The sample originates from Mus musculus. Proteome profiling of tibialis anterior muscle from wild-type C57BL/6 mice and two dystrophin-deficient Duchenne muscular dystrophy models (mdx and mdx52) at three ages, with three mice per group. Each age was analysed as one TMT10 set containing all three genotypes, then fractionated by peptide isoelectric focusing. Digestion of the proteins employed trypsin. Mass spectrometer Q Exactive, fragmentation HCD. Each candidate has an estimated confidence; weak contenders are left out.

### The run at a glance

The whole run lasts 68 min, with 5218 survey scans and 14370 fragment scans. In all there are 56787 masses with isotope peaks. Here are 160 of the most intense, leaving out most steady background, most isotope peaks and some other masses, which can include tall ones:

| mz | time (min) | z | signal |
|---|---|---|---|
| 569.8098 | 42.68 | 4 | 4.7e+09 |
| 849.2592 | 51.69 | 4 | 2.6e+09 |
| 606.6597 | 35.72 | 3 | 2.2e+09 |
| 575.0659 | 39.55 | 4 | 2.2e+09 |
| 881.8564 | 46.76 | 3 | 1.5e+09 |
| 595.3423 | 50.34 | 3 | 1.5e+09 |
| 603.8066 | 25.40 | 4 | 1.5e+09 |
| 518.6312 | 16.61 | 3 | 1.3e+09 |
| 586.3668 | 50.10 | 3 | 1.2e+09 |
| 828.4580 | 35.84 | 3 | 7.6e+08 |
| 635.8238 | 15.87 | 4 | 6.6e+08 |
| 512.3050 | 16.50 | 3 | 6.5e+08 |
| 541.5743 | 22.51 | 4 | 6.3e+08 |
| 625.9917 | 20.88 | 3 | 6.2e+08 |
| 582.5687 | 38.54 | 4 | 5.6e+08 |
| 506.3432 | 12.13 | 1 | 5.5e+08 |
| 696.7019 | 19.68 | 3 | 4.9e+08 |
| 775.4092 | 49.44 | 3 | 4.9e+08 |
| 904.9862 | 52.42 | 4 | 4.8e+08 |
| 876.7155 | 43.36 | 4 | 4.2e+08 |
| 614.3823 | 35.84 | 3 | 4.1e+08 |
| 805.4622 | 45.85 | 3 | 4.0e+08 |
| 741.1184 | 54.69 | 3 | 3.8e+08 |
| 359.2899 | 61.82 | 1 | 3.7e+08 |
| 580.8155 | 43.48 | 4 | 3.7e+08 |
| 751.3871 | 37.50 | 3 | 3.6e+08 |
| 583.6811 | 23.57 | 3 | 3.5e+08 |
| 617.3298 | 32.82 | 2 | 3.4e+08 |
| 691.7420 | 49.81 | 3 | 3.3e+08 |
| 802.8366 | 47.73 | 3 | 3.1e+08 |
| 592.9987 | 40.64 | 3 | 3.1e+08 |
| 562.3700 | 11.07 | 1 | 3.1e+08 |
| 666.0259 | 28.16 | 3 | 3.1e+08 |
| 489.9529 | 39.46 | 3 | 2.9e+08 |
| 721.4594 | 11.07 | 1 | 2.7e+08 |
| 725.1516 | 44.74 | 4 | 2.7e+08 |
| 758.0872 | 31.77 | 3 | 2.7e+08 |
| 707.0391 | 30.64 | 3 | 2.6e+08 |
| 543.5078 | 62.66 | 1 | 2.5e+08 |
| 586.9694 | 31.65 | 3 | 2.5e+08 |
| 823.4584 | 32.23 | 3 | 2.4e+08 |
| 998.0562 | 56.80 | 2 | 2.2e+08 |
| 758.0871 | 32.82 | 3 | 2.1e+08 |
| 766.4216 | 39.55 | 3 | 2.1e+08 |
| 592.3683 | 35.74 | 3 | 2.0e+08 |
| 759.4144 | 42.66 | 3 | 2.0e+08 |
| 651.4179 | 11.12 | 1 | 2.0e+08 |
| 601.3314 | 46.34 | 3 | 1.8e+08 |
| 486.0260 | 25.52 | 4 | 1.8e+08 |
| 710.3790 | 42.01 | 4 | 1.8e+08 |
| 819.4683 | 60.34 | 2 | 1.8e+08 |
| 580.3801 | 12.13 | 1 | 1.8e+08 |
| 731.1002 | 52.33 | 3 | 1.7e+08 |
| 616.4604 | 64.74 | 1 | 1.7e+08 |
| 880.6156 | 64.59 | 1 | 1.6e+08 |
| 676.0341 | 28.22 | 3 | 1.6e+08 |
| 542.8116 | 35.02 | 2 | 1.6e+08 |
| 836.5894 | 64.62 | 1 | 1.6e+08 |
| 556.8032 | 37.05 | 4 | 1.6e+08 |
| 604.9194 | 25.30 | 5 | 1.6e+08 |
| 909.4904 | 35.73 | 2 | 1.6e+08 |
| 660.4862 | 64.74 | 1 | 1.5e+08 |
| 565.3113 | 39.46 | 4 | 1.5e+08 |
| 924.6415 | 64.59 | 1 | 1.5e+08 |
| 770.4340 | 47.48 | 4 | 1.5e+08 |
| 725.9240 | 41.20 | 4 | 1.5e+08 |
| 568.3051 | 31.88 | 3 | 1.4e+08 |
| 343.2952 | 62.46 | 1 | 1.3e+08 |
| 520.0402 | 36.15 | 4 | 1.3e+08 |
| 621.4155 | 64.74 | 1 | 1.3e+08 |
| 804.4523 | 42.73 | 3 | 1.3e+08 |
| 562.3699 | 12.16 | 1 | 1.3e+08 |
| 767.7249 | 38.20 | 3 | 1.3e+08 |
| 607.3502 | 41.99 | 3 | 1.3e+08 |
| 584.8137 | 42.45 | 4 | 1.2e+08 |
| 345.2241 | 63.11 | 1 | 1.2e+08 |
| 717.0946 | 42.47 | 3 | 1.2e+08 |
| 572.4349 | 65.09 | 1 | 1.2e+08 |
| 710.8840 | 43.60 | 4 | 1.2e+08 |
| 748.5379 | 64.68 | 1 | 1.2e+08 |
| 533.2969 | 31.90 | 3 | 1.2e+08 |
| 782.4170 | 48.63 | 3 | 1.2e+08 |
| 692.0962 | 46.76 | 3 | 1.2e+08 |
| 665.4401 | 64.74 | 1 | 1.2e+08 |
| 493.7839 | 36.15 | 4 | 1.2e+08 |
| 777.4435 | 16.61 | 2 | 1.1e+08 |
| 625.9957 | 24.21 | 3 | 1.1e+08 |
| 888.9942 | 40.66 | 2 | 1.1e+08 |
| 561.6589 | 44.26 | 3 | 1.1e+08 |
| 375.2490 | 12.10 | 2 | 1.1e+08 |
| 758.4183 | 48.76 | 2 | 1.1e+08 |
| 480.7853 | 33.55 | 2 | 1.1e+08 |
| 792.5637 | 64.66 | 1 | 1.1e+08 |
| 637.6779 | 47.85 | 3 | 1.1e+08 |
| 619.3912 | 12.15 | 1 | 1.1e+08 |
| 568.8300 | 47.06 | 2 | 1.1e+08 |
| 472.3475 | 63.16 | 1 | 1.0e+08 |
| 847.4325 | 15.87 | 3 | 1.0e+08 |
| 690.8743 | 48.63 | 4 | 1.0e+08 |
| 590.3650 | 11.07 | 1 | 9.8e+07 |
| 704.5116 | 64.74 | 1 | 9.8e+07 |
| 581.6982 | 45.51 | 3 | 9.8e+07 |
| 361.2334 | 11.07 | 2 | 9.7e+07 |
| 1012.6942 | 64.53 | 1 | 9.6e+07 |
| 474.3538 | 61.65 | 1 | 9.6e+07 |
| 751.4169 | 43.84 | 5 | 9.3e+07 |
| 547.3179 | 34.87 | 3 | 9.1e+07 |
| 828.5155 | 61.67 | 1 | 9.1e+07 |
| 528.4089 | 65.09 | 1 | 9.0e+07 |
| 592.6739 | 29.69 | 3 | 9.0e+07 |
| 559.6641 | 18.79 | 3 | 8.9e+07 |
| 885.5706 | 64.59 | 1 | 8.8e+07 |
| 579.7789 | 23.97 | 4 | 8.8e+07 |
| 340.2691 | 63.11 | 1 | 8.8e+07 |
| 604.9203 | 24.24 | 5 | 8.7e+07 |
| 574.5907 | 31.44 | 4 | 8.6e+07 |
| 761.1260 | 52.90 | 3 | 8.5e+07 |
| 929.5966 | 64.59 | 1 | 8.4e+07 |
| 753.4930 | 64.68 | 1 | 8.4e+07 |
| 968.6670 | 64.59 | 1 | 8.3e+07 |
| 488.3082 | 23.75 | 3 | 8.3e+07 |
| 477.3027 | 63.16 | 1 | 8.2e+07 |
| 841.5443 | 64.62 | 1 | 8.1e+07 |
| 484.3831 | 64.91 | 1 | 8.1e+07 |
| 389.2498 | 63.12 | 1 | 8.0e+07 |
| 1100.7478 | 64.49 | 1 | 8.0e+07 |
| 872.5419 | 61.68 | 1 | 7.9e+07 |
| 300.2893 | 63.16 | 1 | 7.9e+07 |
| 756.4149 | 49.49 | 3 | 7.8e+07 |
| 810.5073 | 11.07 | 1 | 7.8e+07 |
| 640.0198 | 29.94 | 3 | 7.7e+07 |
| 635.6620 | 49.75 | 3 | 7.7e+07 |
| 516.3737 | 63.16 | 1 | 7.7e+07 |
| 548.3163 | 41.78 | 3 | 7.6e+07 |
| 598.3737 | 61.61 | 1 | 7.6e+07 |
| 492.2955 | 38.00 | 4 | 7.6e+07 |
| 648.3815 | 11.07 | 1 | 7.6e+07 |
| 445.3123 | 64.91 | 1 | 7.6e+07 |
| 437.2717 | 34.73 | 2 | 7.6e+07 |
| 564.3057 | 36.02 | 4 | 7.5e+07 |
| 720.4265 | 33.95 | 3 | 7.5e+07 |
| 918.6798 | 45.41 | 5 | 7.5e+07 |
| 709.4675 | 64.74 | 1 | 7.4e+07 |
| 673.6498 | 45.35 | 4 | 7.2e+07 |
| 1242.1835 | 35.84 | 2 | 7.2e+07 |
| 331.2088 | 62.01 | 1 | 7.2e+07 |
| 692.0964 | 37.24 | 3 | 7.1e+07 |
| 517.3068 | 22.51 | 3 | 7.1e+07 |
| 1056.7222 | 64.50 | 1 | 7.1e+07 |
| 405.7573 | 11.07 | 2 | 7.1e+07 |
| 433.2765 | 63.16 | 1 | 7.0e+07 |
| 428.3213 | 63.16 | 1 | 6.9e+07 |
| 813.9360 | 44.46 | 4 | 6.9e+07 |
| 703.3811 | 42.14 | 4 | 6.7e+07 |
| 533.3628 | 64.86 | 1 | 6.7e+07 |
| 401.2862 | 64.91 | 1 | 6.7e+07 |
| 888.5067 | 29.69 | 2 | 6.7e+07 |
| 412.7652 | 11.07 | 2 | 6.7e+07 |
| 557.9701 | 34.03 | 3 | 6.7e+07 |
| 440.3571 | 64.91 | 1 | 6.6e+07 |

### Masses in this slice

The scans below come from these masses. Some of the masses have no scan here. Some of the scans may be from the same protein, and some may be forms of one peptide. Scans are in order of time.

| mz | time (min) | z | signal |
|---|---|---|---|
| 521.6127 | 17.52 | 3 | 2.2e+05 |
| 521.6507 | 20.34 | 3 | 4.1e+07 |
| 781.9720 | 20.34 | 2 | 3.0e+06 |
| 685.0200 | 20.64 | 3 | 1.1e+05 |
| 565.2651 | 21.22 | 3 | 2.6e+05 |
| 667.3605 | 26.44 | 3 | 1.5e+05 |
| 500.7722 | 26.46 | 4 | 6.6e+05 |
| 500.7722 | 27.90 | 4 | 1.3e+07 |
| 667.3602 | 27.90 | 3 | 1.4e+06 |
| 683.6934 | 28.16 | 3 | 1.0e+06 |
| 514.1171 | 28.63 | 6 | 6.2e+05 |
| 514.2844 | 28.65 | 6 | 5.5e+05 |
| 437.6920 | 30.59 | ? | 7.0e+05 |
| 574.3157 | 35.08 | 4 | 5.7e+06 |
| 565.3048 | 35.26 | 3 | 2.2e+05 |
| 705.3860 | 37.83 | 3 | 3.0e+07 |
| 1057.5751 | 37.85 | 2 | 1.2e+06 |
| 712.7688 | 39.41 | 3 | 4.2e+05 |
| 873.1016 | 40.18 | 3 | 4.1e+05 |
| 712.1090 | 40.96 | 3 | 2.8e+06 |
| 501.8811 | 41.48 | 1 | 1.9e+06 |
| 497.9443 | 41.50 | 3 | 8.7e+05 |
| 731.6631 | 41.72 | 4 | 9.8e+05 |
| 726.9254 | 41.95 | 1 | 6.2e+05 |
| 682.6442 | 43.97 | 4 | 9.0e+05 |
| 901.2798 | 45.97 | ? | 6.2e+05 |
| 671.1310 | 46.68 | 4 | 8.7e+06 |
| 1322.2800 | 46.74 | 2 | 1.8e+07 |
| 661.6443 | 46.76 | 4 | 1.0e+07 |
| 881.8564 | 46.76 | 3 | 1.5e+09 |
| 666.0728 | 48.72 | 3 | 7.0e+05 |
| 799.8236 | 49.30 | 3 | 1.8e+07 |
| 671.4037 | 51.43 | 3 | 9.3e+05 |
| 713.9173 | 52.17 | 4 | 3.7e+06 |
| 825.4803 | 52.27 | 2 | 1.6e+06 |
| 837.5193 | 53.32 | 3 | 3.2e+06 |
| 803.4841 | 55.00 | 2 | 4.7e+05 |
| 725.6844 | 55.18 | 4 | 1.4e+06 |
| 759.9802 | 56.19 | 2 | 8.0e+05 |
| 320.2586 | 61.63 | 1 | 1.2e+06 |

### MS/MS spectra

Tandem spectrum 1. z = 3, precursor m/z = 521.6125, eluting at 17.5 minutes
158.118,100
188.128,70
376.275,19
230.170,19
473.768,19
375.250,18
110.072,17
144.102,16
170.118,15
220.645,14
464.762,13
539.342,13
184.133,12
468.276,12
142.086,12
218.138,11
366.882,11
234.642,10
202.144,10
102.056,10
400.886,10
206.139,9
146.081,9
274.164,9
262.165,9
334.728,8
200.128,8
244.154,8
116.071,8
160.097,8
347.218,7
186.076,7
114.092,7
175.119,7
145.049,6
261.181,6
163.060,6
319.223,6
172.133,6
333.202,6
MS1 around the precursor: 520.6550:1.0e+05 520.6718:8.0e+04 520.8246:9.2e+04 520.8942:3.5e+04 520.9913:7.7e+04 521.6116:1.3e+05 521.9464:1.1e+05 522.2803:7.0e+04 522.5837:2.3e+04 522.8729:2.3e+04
ID: [TMT6plex]-THASDEGPYK[TMT6plex]
ID confidence: good
Alternatives: -
From: Titin (Ttn, A2ASS6)
Ion assignments:
ion	m/z
y1	376.275
y2	539.342
b2	468.276
b2^2	234.642
immonium E	102.056
immonium H	110.072
whole tag	230.170

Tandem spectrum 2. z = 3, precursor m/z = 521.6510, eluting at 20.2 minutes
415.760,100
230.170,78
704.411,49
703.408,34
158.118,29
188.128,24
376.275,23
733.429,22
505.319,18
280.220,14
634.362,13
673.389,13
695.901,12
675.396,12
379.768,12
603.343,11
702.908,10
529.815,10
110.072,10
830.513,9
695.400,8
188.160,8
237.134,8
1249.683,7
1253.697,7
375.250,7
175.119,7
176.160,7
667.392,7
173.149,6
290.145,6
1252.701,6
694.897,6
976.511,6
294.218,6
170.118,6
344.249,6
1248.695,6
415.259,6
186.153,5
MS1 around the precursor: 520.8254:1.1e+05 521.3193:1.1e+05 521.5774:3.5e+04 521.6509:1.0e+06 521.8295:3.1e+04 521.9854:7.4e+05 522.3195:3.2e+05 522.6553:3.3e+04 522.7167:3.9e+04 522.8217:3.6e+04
ID: [TMT6plex]-K[TMT6plex]QDVEEK[TMT6plex]
ID confidence: firm
Alternatives: -
From: a variant or close relative of Titin (Ttn, A2ASS6)
Ion assignments:
ion	m/z
y1	376.275
y2	505.319
y3	634.362
y4	733.429
y6	976.511
b1^2	294.218
b3	830.513
b3^2	415.760
b5^2	529.815
whole tag	230.170

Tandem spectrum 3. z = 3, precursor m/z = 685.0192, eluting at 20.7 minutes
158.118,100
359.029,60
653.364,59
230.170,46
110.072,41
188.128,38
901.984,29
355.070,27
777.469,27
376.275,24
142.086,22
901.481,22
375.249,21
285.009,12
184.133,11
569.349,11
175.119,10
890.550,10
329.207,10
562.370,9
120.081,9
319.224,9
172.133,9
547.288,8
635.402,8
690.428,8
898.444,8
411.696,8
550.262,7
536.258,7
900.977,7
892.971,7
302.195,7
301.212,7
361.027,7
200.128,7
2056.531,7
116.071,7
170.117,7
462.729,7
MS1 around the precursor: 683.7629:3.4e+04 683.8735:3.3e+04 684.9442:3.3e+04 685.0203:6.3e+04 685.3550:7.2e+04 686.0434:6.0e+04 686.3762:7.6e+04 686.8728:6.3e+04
ID: [TMT6plex]-TTDQM[Oxidation]GM[Oxidation]HISSQVK[TMT6plex]
ID confidence: fair
Alternatives: -
From: Titin (Ttn, A2ASS6), if the peptide is right
Ion assignments:
ion	m/z
y1	376.275
y4	690.428
y5	777.469
y6	890.550
b3	547.288
immonium H	110.072
whole tag	230.170

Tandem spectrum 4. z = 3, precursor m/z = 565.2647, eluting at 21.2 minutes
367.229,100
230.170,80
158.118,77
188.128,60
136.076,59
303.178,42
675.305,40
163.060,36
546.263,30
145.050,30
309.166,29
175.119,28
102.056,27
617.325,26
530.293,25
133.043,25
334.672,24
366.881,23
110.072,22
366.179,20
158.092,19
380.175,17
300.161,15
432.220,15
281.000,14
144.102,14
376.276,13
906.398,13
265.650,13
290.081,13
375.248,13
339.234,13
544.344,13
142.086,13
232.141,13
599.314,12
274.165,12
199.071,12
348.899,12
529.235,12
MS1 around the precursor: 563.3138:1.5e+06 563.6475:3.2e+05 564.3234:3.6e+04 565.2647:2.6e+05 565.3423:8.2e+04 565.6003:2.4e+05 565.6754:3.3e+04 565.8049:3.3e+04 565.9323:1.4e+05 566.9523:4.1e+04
ID: [TMT6plex]-HYSC[Carbamidomethyl]EIENEAGR
ID confidence: firm
Alternatives: -
From: Titin (Ttn, A2ASS6)
Ion assignments:
ion	m/z
y1	175.119
y2	232.141
y3	303.178
y4	432.220
y5	546.263
y6	675.305
b1	367.229
b2	530.293
b2^2	265.650
b3	617.325
b3^2	309.166
b5	906.398
y1-NH3	158.092
y5-NH3	529.235
b3-H2O	599.314
b3-H2O^2	300.161
b4-H2O^2	380.175
a1	339.234
internal C[Carbamidomethyl]E	290.081
immonium E	102.056
immonium H	110.072
immonium C(cam)	133.043
immonium Y	136.076
whole tag	230.170

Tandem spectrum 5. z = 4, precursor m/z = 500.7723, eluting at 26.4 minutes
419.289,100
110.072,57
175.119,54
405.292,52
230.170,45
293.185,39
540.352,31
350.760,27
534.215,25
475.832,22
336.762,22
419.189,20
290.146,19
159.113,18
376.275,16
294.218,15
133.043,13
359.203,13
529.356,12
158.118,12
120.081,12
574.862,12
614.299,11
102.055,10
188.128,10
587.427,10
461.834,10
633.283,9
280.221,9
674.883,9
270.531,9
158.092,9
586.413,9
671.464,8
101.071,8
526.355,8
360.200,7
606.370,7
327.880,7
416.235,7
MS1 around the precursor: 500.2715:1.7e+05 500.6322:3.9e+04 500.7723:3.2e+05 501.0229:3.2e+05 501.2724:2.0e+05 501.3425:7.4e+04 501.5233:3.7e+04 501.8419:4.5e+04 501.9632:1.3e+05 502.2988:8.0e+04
ID: [TMT6plex]-K[TMT6plex]IHLEC[Carbamidomethyl]QVDEDR
ID confidence: firm
Alternatives: -
From: Titin (Ttn, A2ASS6)
Ion assignments:
ion	m/z
y1	175.119
y2	290.146
y3	419.189
y4	534.215
y5	633.283
b1	587.427
b1^2	294.218
b2^2	350.760
b3^2	419.289
b4^2	475.832
b5^2	540.352
y1-NH3	158.092
immonium Q	101.071
immonium E	102.055
immonium H	110.072
immonium C(cam)	133.043
whole tag	230.170

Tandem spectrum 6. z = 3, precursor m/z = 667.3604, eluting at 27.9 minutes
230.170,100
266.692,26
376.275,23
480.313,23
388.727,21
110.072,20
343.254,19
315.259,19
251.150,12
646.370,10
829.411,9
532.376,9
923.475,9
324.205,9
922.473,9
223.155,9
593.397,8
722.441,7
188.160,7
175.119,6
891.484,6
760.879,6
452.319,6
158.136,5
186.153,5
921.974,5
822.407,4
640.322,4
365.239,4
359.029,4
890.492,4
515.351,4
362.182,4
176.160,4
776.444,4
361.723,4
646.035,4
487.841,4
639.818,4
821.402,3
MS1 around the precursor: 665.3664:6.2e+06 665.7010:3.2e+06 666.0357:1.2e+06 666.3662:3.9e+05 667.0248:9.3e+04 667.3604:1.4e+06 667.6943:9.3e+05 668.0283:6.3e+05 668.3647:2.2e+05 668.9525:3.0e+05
ID: [TMT6plex]-IHLEC[Carbamidomethyl]QVDEDRK[TMT6plex]
ID confidence: firm
Alternatives: -
From: Titin (Ttn, A2ASS6)
Ion assignments:
ion	m/z
y1	376.275
y2	532.376
y2^2	266.692
y3^2	324.205
y4	776.444
y4^2	388.727
y8^2	639.818
y10^2	760.879
y11^2	829.411
b1	343.254
b2	480.313
b3	593.397
b4	722.441
b4^2	361.723
y2-NH3	515.351
a1	315.259
a2	452.319
internal HL-CO	223.155
internal HL	251.150
immonium H	110.072
whole tag	230.170
y8^2 isotope	640.322

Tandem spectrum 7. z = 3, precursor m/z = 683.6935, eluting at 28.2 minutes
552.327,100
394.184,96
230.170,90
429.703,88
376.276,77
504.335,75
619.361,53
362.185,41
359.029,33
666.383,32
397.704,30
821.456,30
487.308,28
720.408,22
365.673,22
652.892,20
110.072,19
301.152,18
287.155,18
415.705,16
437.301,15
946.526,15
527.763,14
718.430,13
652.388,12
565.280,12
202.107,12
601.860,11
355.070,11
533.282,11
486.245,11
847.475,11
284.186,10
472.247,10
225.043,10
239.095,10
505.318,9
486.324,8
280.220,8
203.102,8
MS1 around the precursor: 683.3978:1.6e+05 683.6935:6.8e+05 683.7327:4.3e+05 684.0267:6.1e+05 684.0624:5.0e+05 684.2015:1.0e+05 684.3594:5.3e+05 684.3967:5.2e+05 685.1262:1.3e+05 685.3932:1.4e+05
ID: [TMT6plex]-M[Dioxidation]AHEGALTGVTTDQK[TMT6plex]
ID confidence: good
Alternatives: -
From: Titin (Ttn, A2ASS6)
Ion assignments:
ion	m/z
y1	376.276
y2	504.335
y3	619.361
y4	720.408
y5	821.456
b3^2	301.152
b4^2	365.673
b5^2	394.184
b6^2	429.703
b7^2	486.245
b9^2	565.280
y2-H2O	486.324
y2-NH3	487.308
b8-H2O^2	527.763
internal TT	203.102
immonium H	110.072
whole tag	230.170

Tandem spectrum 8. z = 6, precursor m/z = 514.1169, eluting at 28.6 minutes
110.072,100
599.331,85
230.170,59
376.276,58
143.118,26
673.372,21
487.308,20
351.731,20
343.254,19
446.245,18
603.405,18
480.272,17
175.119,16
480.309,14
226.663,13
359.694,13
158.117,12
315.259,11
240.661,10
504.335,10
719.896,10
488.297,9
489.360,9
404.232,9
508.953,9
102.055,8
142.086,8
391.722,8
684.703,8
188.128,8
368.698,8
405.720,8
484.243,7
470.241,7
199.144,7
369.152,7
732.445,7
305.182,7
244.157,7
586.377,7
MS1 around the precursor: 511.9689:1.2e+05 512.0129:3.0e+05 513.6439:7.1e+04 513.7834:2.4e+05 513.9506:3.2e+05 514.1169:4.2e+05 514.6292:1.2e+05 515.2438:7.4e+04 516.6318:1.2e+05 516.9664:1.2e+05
ID: [TMT6plex]-IHEEDK[TMT6plex]IDVQGGRDHLSDAQK[TMT6plex] picked at isotope +2
ID confidence: fair
Alternatives: -
From: Titin (Ttn, A2ASS6), if the peptide is right
Ion assignments:
ion	m/z
y1	376.276
y2	504.335
b1	343.254
b2	480.309
b2^2	240.661
b3^2	305.182
b6^3	404.232
b8^2	719.896
b8^3	480.272
y2-NH3	487.308
y2-NH3^2	244.157
y4-NH3	673.372
a1	315.259
internal DK[TMT6plex]I	586.377
immonium E	102.055
immonium H	110.072
whole tag	230.170

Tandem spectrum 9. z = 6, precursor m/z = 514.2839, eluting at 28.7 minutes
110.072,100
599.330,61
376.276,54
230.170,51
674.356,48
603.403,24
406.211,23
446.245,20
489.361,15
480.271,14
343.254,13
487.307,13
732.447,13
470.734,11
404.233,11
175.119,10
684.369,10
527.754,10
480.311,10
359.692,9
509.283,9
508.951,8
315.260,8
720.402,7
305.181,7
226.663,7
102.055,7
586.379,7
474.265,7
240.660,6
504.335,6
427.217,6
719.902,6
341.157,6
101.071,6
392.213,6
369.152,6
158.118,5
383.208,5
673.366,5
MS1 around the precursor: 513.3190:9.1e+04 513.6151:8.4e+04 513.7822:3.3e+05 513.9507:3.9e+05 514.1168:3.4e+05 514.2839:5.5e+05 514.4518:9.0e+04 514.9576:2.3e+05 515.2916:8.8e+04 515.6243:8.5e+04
ID: [TMT6plex]-IHEEDK[TMT6plex]IDVQGGRDHLSDAQK[TMT6plex] picked at isotope +3
ID confidence: good
Alternatives: -
From: Titin (Ttn, A2ASS6)
Ion assignments:
ion	m/z
y1	376.276
y2	504.335
b1	343.254
b2	480.311
b2^2	240.660
b3^2	305.181
b5^2	427.217
b6^3	404.233
b8^2	719.902
b8^3	480.271
b14^3	684.369
y2-NH3	487.307
y4-NH3	673.366
a1	315.260
internal DK[TMT6plex]I	586.379
immonium Q	101.071
immonium E	102.055
immonium H	110.072
whole tag	230.170
b8^2 isotope	720.402

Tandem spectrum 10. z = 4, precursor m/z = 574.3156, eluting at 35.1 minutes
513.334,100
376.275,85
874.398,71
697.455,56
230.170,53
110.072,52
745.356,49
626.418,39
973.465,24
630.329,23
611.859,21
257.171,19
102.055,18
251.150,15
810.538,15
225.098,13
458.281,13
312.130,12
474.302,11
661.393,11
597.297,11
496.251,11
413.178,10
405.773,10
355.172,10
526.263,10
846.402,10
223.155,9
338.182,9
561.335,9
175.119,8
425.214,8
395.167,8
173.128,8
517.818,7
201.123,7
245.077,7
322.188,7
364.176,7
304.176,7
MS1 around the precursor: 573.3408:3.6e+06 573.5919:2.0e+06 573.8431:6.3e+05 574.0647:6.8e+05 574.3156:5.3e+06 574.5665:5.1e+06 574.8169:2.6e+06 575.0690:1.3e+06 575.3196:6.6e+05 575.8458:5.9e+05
ID: [TMT6plex]-K[Succinyl]GDDEVVTSSHLAIHK[TMT6plex]
ID confidence: good
Alternatives: -
From: Titin (Ttn, A2ASS6)
Ion assignments:
ion	m/z
y1	376.275
y2	513.334
y2^2	257.171
y3	626.418
y4	697.455
y5	810.538
y5^2	405.773
y6^2	474.302
y7^2	517.818
y8^2	561.335
y9^2	611.859
y10^2	661.393
b1	458.281
b3	630.329
b4	745.356
b5	874.398
b6	973.465
b4-H2O^2	364.176
a5	846.402
internal VT-CO	173.128
internal VT	201.123
internal HL-CO	223.155
internal SH	225.098
internal DE	245.077
internal HL	251.150
internal SSH	312.130
internal HLA	322.188
internal SHL	338.182
internal TSSH	413.178
internal SSHL	425.214
immonium E	102.055
immonium H	110.072
whole tag	230.170

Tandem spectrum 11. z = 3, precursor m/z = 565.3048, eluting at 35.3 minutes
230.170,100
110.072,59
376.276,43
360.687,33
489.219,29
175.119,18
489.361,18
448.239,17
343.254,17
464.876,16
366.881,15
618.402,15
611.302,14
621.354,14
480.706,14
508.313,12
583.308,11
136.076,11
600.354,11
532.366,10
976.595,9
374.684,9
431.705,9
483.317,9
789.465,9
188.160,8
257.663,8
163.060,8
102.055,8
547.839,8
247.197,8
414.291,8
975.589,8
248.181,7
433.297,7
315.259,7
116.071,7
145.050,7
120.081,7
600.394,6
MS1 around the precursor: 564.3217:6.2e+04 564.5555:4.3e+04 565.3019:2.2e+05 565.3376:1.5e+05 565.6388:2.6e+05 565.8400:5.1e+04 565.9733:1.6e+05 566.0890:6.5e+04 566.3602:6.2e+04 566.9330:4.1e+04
ID: [TMT6plex]-W[Dioxidation]YHNDVELK[TMT6plex]
ID confidence: good
Alternatives: -
From: Titin (Ttn, A2ASS6)
Ion assignments:
ion	m/z
y1	376.276
y2	489.361
y3	618.402
b1	448.239
b2	611.302
b3^2	374.684
b4^2	431.705
b5^2	489.219
y3-H2O	600.394
b5-NH3^2	480.706
a2	583.308
immonium E	102.055
immonium H	110.072
immonium Y	136.076
whole tag	230.170

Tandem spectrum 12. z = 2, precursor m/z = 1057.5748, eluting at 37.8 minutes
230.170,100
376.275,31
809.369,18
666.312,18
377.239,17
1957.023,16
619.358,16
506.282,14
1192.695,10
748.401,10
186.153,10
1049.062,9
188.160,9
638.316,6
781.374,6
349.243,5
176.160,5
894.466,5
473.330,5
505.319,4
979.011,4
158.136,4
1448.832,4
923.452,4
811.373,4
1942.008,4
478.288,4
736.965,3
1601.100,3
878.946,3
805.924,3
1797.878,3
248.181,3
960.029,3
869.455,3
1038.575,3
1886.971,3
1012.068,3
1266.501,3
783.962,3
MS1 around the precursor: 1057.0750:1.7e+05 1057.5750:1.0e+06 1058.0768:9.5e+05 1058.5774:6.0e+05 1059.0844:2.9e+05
ID: [TMT6plex]-FEC[Carbamidomethyl]E[Methyl]ISK[TMT6plex]ENEK[TMT6plex]
ID confidence: good
Alternatives: -
From: Titin (Ttn, A2ASS6)
Ion assignments:
ion	m/z
y1	376.275
y2	505.319
y3	619.358
y4	748.401
y6	1192.695
y8	1448.832
y10^2	869.455
b1	377.239
b2	506.282
b3	666.312
b4	809.369
a1	349.243
a2	478.288
a3	638.316
a4	781.374
precursor-NH3^2	1049.062
whole tag	230.170

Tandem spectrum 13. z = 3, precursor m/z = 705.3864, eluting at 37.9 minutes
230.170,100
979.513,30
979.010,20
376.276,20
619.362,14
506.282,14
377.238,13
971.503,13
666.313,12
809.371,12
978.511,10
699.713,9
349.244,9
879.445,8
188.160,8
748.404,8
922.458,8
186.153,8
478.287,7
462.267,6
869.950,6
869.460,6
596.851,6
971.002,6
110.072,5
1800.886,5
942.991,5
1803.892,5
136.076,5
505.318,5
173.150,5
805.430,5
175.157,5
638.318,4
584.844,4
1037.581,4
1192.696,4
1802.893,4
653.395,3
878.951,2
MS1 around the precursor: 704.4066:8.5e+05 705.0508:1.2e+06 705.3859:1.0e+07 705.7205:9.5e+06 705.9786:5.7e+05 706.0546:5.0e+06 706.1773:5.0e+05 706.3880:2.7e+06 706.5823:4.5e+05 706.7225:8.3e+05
Same neutral mass as scan 12, in a different charge state and at about the same time. Shared peaks include that scan's b3, b4, y1, y2, y3, y4, y6 and y10^2.
ID: [TMT6plex]-FEC[Carbamidomethyl]E[Methyl]ISK[TMT6plex]ENEK[TMT6plex]
ID confidence: good
Alternatives: -
From: Titin (Ttn, A2ASS6)
Ion assignments:
ion	m/z
y1	376.276
y2	505.318
y3	619.362
y4	748.404
y6	1192.696
y6^2	596.851
y7^2	653.395
y10^2	869.460
b1	377.238
b2	506.282
b3	666.313
b4	809.371
b5	922.458
a1	349.244
a2	478.287
a3	638.318
precursor-NH3^3	699.713
whole tag	230.170

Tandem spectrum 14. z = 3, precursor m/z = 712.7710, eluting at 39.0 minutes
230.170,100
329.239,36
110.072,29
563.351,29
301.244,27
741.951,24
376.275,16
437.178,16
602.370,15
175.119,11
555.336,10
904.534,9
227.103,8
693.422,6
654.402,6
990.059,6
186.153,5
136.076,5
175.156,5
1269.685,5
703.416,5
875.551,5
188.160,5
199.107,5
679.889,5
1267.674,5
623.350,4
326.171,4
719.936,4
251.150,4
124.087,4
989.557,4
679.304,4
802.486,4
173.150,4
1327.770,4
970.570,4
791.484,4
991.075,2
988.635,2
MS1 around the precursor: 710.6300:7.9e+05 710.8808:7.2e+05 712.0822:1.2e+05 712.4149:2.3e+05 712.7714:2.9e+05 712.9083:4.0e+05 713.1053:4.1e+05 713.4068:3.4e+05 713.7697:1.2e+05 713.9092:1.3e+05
ID: [TMT6plex]-VPEVPPK[TMT6plex]EVTPEK[TMT6plex]
ID confidence: firm
Alternatives: -
From: Titin (Ttn, A2ASS6)
Ion assignments:
ion	m/z
y1	376.275
y3	602.370
y4	703.416
y5	802.486
y8^2	693.422
y9^2	741.951
y10^2	791.484
y12^2	904.534
b1	329.239
b3	555.336
b4	654.402
a1	301.244
internal PEV	326.171
whole tag	230.170

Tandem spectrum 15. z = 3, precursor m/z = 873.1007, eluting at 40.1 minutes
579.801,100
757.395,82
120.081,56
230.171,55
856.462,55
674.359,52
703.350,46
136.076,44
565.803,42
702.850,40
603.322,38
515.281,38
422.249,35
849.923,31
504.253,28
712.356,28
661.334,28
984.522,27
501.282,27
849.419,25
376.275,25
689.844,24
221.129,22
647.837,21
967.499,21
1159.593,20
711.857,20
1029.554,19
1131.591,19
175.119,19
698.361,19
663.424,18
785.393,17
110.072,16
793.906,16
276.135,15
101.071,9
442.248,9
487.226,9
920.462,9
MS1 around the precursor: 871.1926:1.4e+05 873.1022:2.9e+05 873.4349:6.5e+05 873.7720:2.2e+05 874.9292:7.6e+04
ID: [TMT6plex]-RNLTEGEEYTFQVM[Oxidation]AVNSAGR
ID confidence: firm
Alternatives: -
From: Titin (Ttn, A2ASS6)
Ion assignments:
ion	m/z
y1	175.119
y5	504.253
y6	603.322
y7	674.359
y9	920.462
b5^2	422.249
b7	1029.554
b7^2	515.281
b8^2	579.801
b9^2	661.334
b10^2	711.857
b11^2	785.393
b12^2	849.419
y5-NH3	487.226
y8-CH4SO	757.395
y9-CH4SO	856.462
y10-CH4SO	984.522
y11-CH4SO	1131.591
b6-NH3^2	442.248
b10-H2O^2	702.850
b10-NH3^2	703.350
internal FQ	276.135
immonium Q	101.071
immonium F	120.081
immonium Y	136.076
whole tag	230.171
b10^2 isotope	712.356
b12^2 isotope	849.923

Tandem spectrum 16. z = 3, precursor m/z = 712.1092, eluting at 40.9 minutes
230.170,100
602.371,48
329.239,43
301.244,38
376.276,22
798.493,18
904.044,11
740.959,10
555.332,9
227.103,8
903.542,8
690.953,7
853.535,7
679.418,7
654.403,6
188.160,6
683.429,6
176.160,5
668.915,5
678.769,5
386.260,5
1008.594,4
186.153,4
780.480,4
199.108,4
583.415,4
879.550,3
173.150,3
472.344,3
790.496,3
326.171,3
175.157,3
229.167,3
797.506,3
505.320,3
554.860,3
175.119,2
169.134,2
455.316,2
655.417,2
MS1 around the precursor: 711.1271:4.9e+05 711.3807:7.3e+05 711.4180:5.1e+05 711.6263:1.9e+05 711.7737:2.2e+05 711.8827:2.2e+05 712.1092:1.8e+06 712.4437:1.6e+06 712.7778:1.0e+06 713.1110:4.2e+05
ID: [TMT6plex]-VPEVPK[TMT6plex]K[Succinyl]PVPEK[TMT6plex]
ID confidence: good
Alternatives: -
From: Titin (Ttn, A2ASS6)
Ion assignments:
ion	m/z
y1	376.276
y2	505.320
y3	602.371
y5	798.493
y8^2	740.959
y9^2	790.496
y11^2	903.542
b1	329.239
b3	555.332
b4	654.403
b6^2	554.860
b7^2	668.915
y4-H2O	683.429
y5-H2O	780.480
y6-H2O	1008.594
a1	301.244
internal PE-CO	199.108
internal PE	227.103
internal K[Succinyl]P	326.171
internal PK[TMT6plex]	455.316
internal PK[TMT6plex]K[Succinyl]PV	879.550
whole tag	230.170
y11^2 isotope	904.044

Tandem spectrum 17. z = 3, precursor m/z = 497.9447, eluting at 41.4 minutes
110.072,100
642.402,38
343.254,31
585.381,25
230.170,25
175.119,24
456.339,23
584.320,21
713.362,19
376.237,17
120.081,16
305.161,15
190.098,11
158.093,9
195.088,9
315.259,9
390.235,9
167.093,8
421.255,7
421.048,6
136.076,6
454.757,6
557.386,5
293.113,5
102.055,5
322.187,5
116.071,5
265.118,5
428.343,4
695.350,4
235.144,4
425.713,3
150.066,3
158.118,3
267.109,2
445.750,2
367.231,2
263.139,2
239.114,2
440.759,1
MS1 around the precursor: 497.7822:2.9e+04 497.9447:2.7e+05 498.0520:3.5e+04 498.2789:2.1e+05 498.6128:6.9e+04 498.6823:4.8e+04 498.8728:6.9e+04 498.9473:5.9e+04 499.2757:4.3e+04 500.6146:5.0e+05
ID: [TMT6plex]-LLEGHEYVFR
ID confidence: firm
Alternatives: -
From: Titin (Ttn, A2ASS6)
Ion assignments:
ion	m/z
y1	175.119
y2	322.187
y3	421.255
y4	584.320
y5	713.362
y6^2	425.713
b1	343.254
b2	456.339
b3	585.381
b4	642.402
b5^2	390.235
b6^2	454.757
y1-NH3	158.093
y2-NH3	305.161
y5-H2O	695.350
b6-H2O^2	445.750
a1	315.259
a2	428.343
a3	557.386
internal GH-CO	167.093
internal GH	195.088
internal YV-CO	235.144
internal HE-CO	239.114
internal YV	263.139
internal EY-CO	265.118
internal HE	267.109
internal EY	293.113
immonium E	102.055
immonium H	110.072
immonium F	120.081
immonium Y	136.076
whole tag	230.170

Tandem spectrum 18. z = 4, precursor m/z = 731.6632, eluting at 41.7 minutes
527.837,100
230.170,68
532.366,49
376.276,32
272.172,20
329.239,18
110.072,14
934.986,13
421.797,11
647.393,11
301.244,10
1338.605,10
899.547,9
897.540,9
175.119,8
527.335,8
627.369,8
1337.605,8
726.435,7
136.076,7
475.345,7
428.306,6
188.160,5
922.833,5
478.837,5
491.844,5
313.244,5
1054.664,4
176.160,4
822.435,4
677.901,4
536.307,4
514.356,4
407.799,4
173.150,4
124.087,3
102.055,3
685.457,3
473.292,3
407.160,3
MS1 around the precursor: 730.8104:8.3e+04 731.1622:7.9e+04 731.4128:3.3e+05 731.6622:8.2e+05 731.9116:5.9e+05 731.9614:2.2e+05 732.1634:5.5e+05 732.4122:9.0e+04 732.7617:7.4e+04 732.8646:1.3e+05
ID: [TMT6plex]-VVGK[TMT6plex]PDPEC[Carbamidomethyl]EWYK[TMT6plex]N[Deamidated]GVK[TMT6plex] picked at isotope +1
ID confidence: good
Alternatives: -
From: Titin (Ttn, A2ASS6)
Ion assignments:
ion	m/z
y1	376.276
y2	475.345
y3	532.366
y4	647.393
y11^2	934.986
b1	329.239
b2	428.306
b4^2	421.797
b6	1054.664
b6^2	527.837
y3-H2O	514.356
a1	301.244
internal K[TMT6plex]N[Deamidated]	473.292
internal GK[TMT6plex]PD	627.369
internal WYK[TMT6plex]N[Deamidated]	822.435
immonium E	102.055
immonium Y	136.076
whole tag	230.170

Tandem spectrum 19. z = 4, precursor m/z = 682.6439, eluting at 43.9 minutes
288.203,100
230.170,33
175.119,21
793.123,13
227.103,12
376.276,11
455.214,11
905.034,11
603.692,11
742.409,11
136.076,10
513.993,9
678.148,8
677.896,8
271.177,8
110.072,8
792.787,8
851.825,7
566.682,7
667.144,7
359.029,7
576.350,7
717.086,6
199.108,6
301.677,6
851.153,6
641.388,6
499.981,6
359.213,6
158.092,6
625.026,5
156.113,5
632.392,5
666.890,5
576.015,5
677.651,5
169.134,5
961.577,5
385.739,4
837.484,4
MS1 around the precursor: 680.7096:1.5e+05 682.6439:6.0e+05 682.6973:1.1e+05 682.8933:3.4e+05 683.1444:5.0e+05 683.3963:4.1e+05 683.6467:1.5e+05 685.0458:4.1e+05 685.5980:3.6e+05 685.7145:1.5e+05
ID: [TMT6plex]-ESRPVIVK[TMT6plex]EQTM[Oxidation]LPELDLR
ID confidence: good
Alternatives: -
From: Titin (Ttn, A2ASS6)
Ion assignments:
ion	m/z
y1	175.119
y2	288.203
y6	742.409
b1	359.213
b3^2	301.677
b11^3	576.015
b12^3	625.026
b18^3	851.825
y1-NH3	158.092
y2-NH3	271.177
y7-H2O	837.484
internal PE-CO	199.108
internal PE	227.103
internal PELD	455.214
whole tag	230.170
b11^3 isotope	576.350

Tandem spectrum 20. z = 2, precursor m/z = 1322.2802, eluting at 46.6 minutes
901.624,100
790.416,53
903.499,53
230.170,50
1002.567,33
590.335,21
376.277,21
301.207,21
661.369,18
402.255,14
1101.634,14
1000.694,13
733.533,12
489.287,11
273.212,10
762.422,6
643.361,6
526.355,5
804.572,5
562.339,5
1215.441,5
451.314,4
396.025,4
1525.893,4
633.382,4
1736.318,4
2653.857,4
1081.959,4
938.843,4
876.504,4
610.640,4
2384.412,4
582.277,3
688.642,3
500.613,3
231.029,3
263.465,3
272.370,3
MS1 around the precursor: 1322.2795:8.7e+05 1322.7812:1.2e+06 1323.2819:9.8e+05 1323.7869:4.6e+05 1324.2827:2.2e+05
ID: [TMT6plex]-ATSTAELVVQGEEVVPAK[TMT6plex]K[TMT6plex]
ID confidence: firm
Alternatives: -
From: Titin (Ttn, A2ASS6)
Ion assignments:
ion	m/z
y1	376.277
y2	733.533
y3	804.572
y4	901.624
y5	1000.694
b1	301.207
b2	402.255
b3	489.287
b4	590.335
b5	661.369
b6	790.416
b7	903.499
b8	1002.567
b9	1101.634
y10-NH3	1525.893
b5-H2O	643.361
a1	273.212
a4	562.339
a6	762.422
internal PAK[TMT6plex]	526.355
whole tag	230.170

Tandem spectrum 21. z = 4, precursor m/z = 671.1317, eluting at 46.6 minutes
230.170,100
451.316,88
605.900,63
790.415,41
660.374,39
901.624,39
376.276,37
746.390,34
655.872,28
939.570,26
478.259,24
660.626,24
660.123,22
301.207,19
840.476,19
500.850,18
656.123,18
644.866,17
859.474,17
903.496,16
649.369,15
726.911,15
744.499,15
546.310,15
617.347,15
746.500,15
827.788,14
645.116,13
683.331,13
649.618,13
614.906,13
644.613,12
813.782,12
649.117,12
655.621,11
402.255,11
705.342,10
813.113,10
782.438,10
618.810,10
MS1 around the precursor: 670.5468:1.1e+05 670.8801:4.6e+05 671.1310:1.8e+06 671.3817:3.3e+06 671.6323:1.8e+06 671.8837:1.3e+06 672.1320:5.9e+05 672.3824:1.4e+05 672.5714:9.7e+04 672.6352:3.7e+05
Relative to scan 20, this peptide measures about 37.95 Da heavier. Recurring here: scan 20's b1, b2, b6, b7, y1 and y4.
ID: [TMT6plex]-ATSTAELVVQGEEVVPAK[TMT6plex]K[TMT6plex] + a calcium ion in place of two protons (+37.947 Da) (site open)
ID confidence: good
Alternatives: -
From: Titin (Ttn, A2ASS6)
Ion assignments:
ion	m/z
y1	376.276
y4	901.624
y4^2	451.316
y5^2	500.850
y7^2	614.906
y9^2	726.911
y11^2	840.476
b1	301.207
b2	402.255
b6	790.415
b7	903.496
y7-H2O^2	605.900
whole tag	230.170

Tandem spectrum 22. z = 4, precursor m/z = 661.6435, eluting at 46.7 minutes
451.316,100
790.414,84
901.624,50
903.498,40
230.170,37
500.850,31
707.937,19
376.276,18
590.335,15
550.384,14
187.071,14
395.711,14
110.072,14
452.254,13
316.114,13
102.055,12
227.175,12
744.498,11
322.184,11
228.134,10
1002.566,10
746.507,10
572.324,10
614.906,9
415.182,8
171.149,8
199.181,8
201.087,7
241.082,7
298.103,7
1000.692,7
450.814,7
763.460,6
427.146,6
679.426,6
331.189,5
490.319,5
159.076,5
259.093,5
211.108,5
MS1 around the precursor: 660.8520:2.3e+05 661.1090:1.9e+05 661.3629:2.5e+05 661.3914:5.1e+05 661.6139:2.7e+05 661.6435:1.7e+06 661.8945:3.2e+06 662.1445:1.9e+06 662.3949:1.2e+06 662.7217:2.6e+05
The same neutral mass as scan 20, in a different charge state and at about the same time. The peaks in common include scan 20's b4, b6, b7, b8, y1, y4 and y5.
ID: [TMT6plex]-ATSTAELVVQGEEVVPAK[TMT6plex]K[TMT6plex]
ID confidence: firm
Alternatives: -
From: Titin (Ttn, A2ASS6)
Ion assignments:
ion	m/z
y1	376.276
y4	901.624
y4^2	451.316
y5	1000.692
y5^2	500.850
y6^2	550.384
y7^2	614.906
y8^2	679.426
y9^2	707.937
b4	590.335
b6	790.414
b7	903.498
b8	1002.566
y10-NH3^2	763.460
b4-H2O	572.324
internal GE-CO	159.076
internal GE	187.071
internal AE	201.087
internal VQ	228.134
internal EE-H2O	241.082
internal EE	259.093
internal GEE-H2O	298.103
internal GEE	316.114
internal GEEV	415.182
immonium E	102.055
whole tag	230.170

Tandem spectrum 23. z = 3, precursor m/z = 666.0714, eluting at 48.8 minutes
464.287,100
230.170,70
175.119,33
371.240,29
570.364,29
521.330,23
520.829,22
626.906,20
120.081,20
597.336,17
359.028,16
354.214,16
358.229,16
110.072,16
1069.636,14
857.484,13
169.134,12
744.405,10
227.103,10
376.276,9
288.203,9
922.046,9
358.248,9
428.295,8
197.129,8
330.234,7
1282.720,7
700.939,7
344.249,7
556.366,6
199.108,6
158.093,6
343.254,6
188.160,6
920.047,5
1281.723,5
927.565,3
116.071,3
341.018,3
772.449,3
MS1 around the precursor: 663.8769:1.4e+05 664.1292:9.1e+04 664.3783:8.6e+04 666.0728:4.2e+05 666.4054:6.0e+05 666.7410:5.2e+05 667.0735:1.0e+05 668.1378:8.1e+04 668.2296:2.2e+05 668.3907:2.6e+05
ID: [TMT6plex]-QK[TMT6plex]PDIVLFPEPVR
ID confidence: firm
Alternatives: -
From: Titin (Ttn, A2ASS6)
Ion assignments:
ion	m/z
y1	175.119
y3	371.240
y5	597.336
y6	744.405
y7	857.484
y9	1069.636
y11	1281.723
b1	358.229
b2^2	358.248
b4	927.565
b4^2	464.287
b5^2	520.829
b6^2	570.364
b7^2	626.906
y1-NH3	158.093
y3-NH3	354.214
a1	330.234
internal PV-CO	169.134
internal PV	197.129
internal PE-CO	199.108
internal PE	227.103
immonium F	120.081
whole tag	230.170
b5^2 isotope	521.330
y11 isotope	1282.720

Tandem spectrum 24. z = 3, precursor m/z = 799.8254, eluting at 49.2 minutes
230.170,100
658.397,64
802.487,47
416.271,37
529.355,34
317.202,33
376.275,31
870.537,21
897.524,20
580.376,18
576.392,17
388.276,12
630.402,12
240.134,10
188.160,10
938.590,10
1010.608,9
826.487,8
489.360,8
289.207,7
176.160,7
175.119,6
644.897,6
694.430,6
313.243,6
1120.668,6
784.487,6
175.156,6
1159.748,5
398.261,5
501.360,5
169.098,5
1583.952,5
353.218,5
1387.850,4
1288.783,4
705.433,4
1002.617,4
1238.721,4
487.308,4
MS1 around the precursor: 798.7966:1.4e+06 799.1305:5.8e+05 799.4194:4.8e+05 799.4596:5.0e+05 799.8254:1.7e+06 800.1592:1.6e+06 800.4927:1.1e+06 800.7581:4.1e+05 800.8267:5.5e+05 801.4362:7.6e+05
ID: [TMT6plex]-SVLEPAAIVEK[TMT6plex]PESIK[TMT6plex]
ID confidence: firm
Alternatives: -
From: Titin (Ttn, A2ASS6)
Ion assignments:
ion	m/z
y1	376.275
y2	489.360
y3	576.392
y4	705.433
y4^2	353.218
y5	802.487
y6	1159.748
y6^2	580.376
y7	1288.783
y7^2	644.897
y8	1387.850
y8^2	694.430
y12^2	870.537
b1	317.202
b2	416.271
b3	529.355
b4	658.397
b6	826.487
b7	897.524
b8	1010.608
b10	1238.721
b2-H2O	398.261
a1	289.207
a2	388.276
a3	501.360
a4	630.402
internal PA	169.098
internal PAA	240.134
internal EK[TMT6plex]	487.308
whole tag	230.170

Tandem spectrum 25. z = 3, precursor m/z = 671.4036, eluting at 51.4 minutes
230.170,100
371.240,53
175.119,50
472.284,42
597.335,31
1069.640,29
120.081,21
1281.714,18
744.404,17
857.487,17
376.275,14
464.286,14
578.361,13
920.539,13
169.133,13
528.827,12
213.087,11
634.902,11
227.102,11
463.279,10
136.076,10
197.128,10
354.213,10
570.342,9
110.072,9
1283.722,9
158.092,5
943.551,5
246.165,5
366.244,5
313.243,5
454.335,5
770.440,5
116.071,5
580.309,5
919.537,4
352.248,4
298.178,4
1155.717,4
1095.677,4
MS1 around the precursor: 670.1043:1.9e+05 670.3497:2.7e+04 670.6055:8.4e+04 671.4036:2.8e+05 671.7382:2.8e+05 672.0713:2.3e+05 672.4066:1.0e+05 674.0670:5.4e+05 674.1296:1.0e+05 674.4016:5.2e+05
ID: unidentified

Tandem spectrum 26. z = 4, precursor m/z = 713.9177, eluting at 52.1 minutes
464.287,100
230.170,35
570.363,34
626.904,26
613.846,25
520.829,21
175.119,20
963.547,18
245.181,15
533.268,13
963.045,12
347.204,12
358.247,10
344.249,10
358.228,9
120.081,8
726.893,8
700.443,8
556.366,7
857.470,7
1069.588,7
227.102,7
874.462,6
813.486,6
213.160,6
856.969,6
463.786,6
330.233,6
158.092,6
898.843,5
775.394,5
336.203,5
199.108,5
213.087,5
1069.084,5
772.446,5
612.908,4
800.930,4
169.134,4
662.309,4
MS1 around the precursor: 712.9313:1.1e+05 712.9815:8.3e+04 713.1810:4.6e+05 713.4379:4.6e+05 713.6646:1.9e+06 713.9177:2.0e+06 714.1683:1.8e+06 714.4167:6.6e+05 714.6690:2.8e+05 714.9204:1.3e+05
ID: [TMT6plex]-QK[TMT6plex]PDIVLFPEPVRVLEGETAR picked at isotope +1
ID confidence: firm
Alternatives: -
From: Titin (Ttn, A2ASS6)
Ion assignments:
ion	m/z
y1	175.119
y3	347.204
y5	533.268
y6	662.309
y7	775.394
y8	874.462
y11^2	613.846
y13^2	726.893
y15^2	856.969
y17^2	963.045
y19^2	1069.084
b1	358.228
b2^2	358.247
b4^2	464.287
b5^2	520.829
b6^2	570.363
b7^2	626.904
b8^2	700.443
b10^2	813.486
y1-NH3	158.092
a1	330.233
internal PE-CO	199.108
internal PD	213.087
internal IV	213.160
internal PE	227.102
immonium F	120.081
whole tag	230.170
y15^2 isotope	857.470
y17^2 isotope	963.547
y19^2 isotope	1069.588

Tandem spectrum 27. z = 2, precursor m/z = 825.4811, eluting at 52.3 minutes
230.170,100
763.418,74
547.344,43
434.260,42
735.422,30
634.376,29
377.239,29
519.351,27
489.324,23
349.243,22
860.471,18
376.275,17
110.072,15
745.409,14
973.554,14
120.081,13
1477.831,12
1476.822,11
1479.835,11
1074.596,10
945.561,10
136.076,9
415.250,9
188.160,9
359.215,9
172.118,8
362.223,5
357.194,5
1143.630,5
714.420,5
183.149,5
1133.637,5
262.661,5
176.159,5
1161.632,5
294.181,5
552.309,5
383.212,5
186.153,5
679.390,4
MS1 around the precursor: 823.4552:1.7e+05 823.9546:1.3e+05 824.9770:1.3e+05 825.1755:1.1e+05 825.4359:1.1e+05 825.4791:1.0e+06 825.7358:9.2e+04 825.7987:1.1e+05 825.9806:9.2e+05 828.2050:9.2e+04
ID: [TMT6plex]-FGISEPLTSP[Oxidation]K[TMT6plex]
ID confidence: good
Alternatives: -
From: Titin (Ttn, A2ASS6)
Ion assignments:
ion	m/z
y1	376.275
y2	489.324
y8^2	552.309
b1	377.239
b2	434.260
b3	547.344
b4	634.376
b5	763.418
b6	860.471
b7	973.554
b8	1074.596
b9	1161.632
b5-H2O	745.409
b9-H2O	1143.630
a1	349.243
a3	519.351
a5	735.422
a7	945.561
a9	1133.637
immonium F	120.081
whole tag	230.170

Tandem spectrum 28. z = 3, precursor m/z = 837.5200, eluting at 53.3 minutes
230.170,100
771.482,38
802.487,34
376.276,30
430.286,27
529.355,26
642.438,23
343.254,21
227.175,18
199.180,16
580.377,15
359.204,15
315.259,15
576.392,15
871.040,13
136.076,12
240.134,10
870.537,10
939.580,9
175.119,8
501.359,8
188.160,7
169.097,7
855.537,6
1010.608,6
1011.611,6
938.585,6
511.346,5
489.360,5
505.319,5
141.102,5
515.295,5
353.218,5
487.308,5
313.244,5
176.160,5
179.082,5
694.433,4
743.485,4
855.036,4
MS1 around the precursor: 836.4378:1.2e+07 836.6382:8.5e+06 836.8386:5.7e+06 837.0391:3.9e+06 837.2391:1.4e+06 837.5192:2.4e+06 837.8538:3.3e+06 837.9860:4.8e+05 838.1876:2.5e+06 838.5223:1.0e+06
Relative to scan 24, the neutral mass is about 113.08 Da heavier. Recurring here: scan 24's y1, y2, y3, y4^2, y5, y6^2, y8^2 and y12^2. Shifted by that mass: scan 24's b1 to 430.286 (b2 here), b2 to 529.355 (b3 here), b3 to 642.438 (b4 here), b4 to 771.482 (b5 here), b6 to 939.580 (b7 here).
ID: [TMT6plex]-LSVLEPAAIVEK[TMT6plex]PESIK[TMT6plex]
ID confidence: firm
Alternatives: -
From: Titin (Ttn, A2ASS6)
Ion assignments:
ion	m/z
y1	376.276
y2	489.360
y3	576.392
y4^2	353.218
y5	802.487
y6^2	580.377
y8^2	694.433
y12^2	870.537
b1	343.254
b2	430.286
b3	529.355
b4	642.438
b5	771.482
b7	939.580
b8	1010.608
b12^2	855.036
b3-H2O	511.346
a1	315.259
a3	501.359
a5	743.485
internal PA-CO	141.102
internal PA	169.097
internal PAA	240.134
internal EK[TMT6plex]	487.308
whole tag	230.170
b12^2 isotope	855.537
y12^2 isotope	871.040
b8 isotope	1011.611

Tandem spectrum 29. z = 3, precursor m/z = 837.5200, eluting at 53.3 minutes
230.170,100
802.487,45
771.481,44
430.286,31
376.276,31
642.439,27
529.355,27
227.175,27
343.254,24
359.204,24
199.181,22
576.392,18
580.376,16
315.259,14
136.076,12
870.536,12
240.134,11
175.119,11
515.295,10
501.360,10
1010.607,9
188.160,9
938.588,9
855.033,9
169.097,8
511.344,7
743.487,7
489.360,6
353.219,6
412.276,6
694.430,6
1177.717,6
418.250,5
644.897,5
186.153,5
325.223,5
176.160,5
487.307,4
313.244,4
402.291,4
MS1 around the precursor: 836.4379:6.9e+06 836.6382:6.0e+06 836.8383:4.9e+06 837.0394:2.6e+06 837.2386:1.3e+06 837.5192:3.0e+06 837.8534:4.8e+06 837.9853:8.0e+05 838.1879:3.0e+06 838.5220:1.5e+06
The same precursor as scan 28 and at about the same time. Shared peaks include that scan's y1, y2, y3, y4^2, y5, y6^2, y8^2 and y12^2.
ID: [TMT6plex]-LSVLEPAAIVEK[TMT6plex]PESIK[TMT6plex]
ID confidence: firm
Alternatives: -
From: Titin (Ttn, A2ASS6)
Ion assignments:
ion	m/z
y1	376.276
y2	489.360
y3	576.392
y4^2	353.219
y5	802.487
y6^2	580.376
y7^2	644.897
y8^2	694.430
y12^2	870.536
b1	343.254
b2	430.286
b3	529.355
b4	642.439
b5	771.481
b8	1010.607
b12^2	855.033
b2-H2O	412.276
b3-H2O	511.344
a1	315.259
a2	402.291
a3	501.360
a5	743.487
internal PA	169.097
internal PAA	240.134
internal EK[TMT6plex]	487.307
whole tag	230.170

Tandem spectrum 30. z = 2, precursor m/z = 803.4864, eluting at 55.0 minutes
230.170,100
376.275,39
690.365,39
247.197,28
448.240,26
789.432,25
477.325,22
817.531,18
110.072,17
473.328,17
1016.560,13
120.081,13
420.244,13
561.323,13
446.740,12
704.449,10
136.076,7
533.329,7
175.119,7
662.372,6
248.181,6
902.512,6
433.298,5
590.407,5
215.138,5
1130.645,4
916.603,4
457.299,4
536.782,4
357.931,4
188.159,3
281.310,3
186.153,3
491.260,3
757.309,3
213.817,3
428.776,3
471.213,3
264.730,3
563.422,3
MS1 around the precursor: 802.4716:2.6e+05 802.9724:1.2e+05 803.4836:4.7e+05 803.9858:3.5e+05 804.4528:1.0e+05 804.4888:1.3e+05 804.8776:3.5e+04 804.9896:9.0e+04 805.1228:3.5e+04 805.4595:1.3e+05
ID: [TMT6plex]-W[Dioxidation]LEVINITK[TMT6plex]
ID confidence: good
Alternatives: -
From: Titin (Ttn, A2ASS6)
Ion assignments:
ion	m/z
y1	376.275
y2	477.325
y3	590.407
y4	704.449
y5	817.531
y6	916.603
b1	448.240
b2	561.323
b3	690.365
b4	789.432
b5	902.512
b6	1016.560
a1	420.244
a2	533.329
a3	662.372
internal IT	215.138
whole tag	230.170

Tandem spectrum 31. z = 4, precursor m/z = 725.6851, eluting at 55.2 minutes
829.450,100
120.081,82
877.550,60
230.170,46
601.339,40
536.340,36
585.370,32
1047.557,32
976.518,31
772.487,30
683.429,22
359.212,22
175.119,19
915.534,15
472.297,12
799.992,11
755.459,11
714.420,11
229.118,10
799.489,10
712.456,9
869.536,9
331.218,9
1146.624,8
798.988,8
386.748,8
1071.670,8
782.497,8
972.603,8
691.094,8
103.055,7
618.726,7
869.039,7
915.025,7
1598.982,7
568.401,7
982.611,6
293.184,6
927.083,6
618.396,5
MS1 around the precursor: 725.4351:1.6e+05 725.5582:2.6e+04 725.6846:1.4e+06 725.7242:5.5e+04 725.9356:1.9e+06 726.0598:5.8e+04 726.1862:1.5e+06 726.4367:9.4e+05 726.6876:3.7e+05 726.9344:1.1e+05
ID: [TMT6plex]-EIELDFAVPLK[TMT6plex]DVTVPE[Methyl]K[TMT6plex]R
ID confidence: good
Alternatives: -
From: Titin (Ttn, A2ASS6)
Ion assignments:
ion	m/z
y1	175.119
y4	772.487
y4^2	386.748
y6	972.603
y7	1071.670
y7^2	536.340
y11^2	877.550
y11^3	585.370
y12^2	927.083
y12^3	618.396
y14^3	691.094
b1	359.212
b2	472.297
b3	601.339
b4	714.420
b5	829.450
b6	976.518
b7	1047.557
b8	1146.624
b12^2	915.025
y4-NH3	755.459
y11-NH3^2	869.039
a1	331.218
internal LD	229.118
internal PLK[TMT6plex]	568.401
internal PLK[TMT6plex]D	683.429
internal PLK[TMT6plex]DV	782.497
immonium F	120.081
whole tag	230.170
y12^3 isotope	618.726
y11-NH3^2 isotope	869.536

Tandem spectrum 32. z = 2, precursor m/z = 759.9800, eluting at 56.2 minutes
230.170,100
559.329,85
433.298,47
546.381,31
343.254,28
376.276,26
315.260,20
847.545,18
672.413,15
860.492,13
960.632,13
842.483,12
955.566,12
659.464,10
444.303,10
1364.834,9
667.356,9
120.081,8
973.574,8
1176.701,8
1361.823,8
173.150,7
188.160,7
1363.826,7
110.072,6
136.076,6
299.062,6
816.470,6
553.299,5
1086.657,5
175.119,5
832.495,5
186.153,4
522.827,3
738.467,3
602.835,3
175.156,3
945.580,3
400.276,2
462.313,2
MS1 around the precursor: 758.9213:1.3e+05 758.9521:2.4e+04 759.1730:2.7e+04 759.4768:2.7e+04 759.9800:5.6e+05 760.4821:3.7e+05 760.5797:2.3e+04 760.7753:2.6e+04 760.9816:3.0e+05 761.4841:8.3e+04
ID: [TMT6plex]-LTDISTIIGK[TMT6plex]
ID confidence: firm
Alternatives: -
From: Titin (Ttn, A2ASS6)
Ion assignments:
ion	m/z
y1	376.276
y2	433.298
y3	546.381
y4	659.464
y6	847.545
y7	960.632
y9	1176.701
b1	343.254
b2	444.303
b3	559.329
b4	672.413
b6	860.492
b7	973.574
b8	1086.657
b6-H2O	842.483
b7-H2O	955.566
a1	315.260
a6	832.495
a7	945.580
whole tag	230.170

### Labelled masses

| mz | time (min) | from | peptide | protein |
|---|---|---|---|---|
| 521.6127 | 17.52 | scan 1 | [TMT6plex]-THASDEGPYK[TMT6plex] | Ttn |
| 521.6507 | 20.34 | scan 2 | [TMT6plex]-K[TMT6plex]QDVEEK[TMT6plex] | a variant or close relative of Ttn |
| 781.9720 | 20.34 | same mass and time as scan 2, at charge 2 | [TMT6plex]-K[TMT6plex]QDVEEK[TMT6plex] | a variant or close relative of Ttn |
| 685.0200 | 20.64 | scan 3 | [TMT6plex]-TTDQM[Oxidation]GM[Oxidation]HISSQVK[TMT6plex] (uncertain) | Ttn, if the peptide is right |
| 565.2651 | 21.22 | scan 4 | [TMT6plex]-HYSC[Carbamidomethyl]EIENEAGR | Ttn |
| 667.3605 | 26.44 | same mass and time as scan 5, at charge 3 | [TMT6plex]-K[TMT6plex]IHLEC[Carbamidomethyl]QVDEDR | Ttn |
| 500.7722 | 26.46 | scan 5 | [TMT6plex]-K[TMT6plex]IHLEC[Carbamidomethyl]QVDEDR | Ttn |
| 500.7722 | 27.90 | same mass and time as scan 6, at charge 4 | [TMT6plex]-IHLEC[Carbamidomethyl]QVDEDRK[TMT6plex] | Ttn |
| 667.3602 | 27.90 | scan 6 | [TMT6plex]-IHLEC[Carbamidomethyl]QVDEDRK[TMT6plex] | Ttn |
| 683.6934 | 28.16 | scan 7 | [TMT6plex]-M[Dioxidation]AHEGALTGVTTDQK[TMT6plex] | Ttn |
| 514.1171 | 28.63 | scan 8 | [TMT6plex]-IHEEDK[TMT6plex]IDVQGGRDHLSDAQK[TMT6plex] picked at isotope +2 (uncertain) | Ttn, if the peptide is right |
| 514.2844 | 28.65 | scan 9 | [TMT6plex]-IHEEDK[TMT6plex]IDVQGGRDHLSDAQK[TMT6plex] picked at isotope +3 | Ttn |
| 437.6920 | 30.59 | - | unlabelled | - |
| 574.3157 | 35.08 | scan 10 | [TMT6plex]-K[Succinyl]GDDEVVTSSHLAIHK[TMT6plex] | Ttn |
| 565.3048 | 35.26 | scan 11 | [TMT6plex]-W[Dioxidation]YHNDVELK[TMT6plex] | Ttn |
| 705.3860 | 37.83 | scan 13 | [TMT6plex]-FEC[Carbamidomethyl]E[Methyl]ISK[TMT6plex]ENEK[TMT6plex] | Ttn |
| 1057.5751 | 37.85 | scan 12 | [TMT6plex]-FEC[Carbamidomethyl]E[Methyl]ISK[TMT6plex]ENEK[TMT6plex] | Ttn |
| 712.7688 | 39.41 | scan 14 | [TMT6plex]-VPEVPPK[TMT6plex]EVTPEK[TMT6plex] | Ttn |
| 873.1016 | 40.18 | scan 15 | [TMT6plex]-RNLTEGEEYTFQVM[Oxidation]AVNSAGR | Ttn |
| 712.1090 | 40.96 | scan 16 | [TMT6plex]-VPEVPK[TMT6plex]K[Succinyl]PVPEK[TMT6plex] | Ttn |
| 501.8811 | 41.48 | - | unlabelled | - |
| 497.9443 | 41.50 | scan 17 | [TMT6plex]-LLEGHEYVFR | Ttn |
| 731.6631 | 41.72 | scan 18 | [TMT6plex]-VVGK[TMT6plex]PDPEC[Carbamidomethyl]EWYK[TMT6plex]N[Deamidated]GVK[TMT6plex] picked at isotope +1 | Ttn |
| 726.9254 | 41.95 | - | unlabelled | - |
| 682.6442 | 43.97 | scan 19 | [TMT6plex]-ESRPVIVK[TMT6plex]EQTM[Oxidation]LPELDLR | Ttn |
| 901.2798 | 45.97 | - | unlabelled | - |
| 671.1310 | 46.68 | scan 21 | [TMT6plex]-ATSTAELVVQGEEVVPAK[TMT6plex]K[TMT6plex] with a calcium ion in place of two protons (+37.947 Da) (unlocalised) | Ttn |
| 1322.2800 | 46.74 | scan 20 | [TMT6plex]-ATSTAELVVQGEEVVPAK[TMT6plex]K[TMT6plex] | Ttn |
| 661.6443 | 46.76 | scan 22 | [TMT6plex]-ATSTAELVVQGEEVVPAK[TMT6plex]K[TMT6plex] | Ttn |
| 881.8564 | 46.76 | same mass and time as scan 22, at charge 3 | [TMT6plex]-ATSTAELVVQGEEVVPAK[TMT6plex]K[TMT6plex] | Ttn |
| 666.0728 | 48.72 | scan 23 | [TMT6plex]-QK[TMT6plex]PDIVLFPEPVR | Ttn |
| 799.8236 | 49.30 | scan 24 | [TMT6plex]-SVLEPAAIVEK[TMT6plex]PESIK[TMT6plex] | Ttn |
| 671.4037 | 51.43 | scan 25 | unlabelled | - |
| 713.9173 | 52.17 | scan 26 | [TMT6plex]-QK[TMT6plex]PDIVLFPEPVRVLEGETAR picked at isotope +1 | Ttn |
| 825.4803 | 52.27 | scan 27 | [TMT6plex]-FGISEPLTSP[Oxidation]K[TMT6plex] | Ttn |
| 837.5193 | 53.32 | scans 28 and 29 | [TMT6plex]-LSVLEPAAIVEK[TMT6plex]PESIK[TMT6plex] | Ttn |
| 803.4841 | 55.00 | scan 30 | [TMT6plex]-W[Dioxidation]LEVINITK[TMT6plex] | Ttn |
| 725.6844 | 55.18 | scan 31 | [TMT6plex]-EIELDFAVPLK[TMT6plex]DVTVPE[Methyl]K[TMT6plex]R | Ttn |
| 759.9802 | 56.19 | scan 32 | [TMT6plex]-LTDISTIIGK[TMT6plex] | Ttn |
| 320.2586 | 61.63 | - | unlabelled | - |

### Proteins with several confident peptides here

- Scans 1, 2, 4, 5, 6, 7, 9, 10, 11, 12, 13, 14, 15, 16, 17, 18, 19, 20, 21, 22, 23, 24, 26, 27, 28, 29, 30, 31 and 32: 25 peptides of Titin (Ttn, A2ASS6) or of its close relatives. Scans 3 and 8 may belong here too.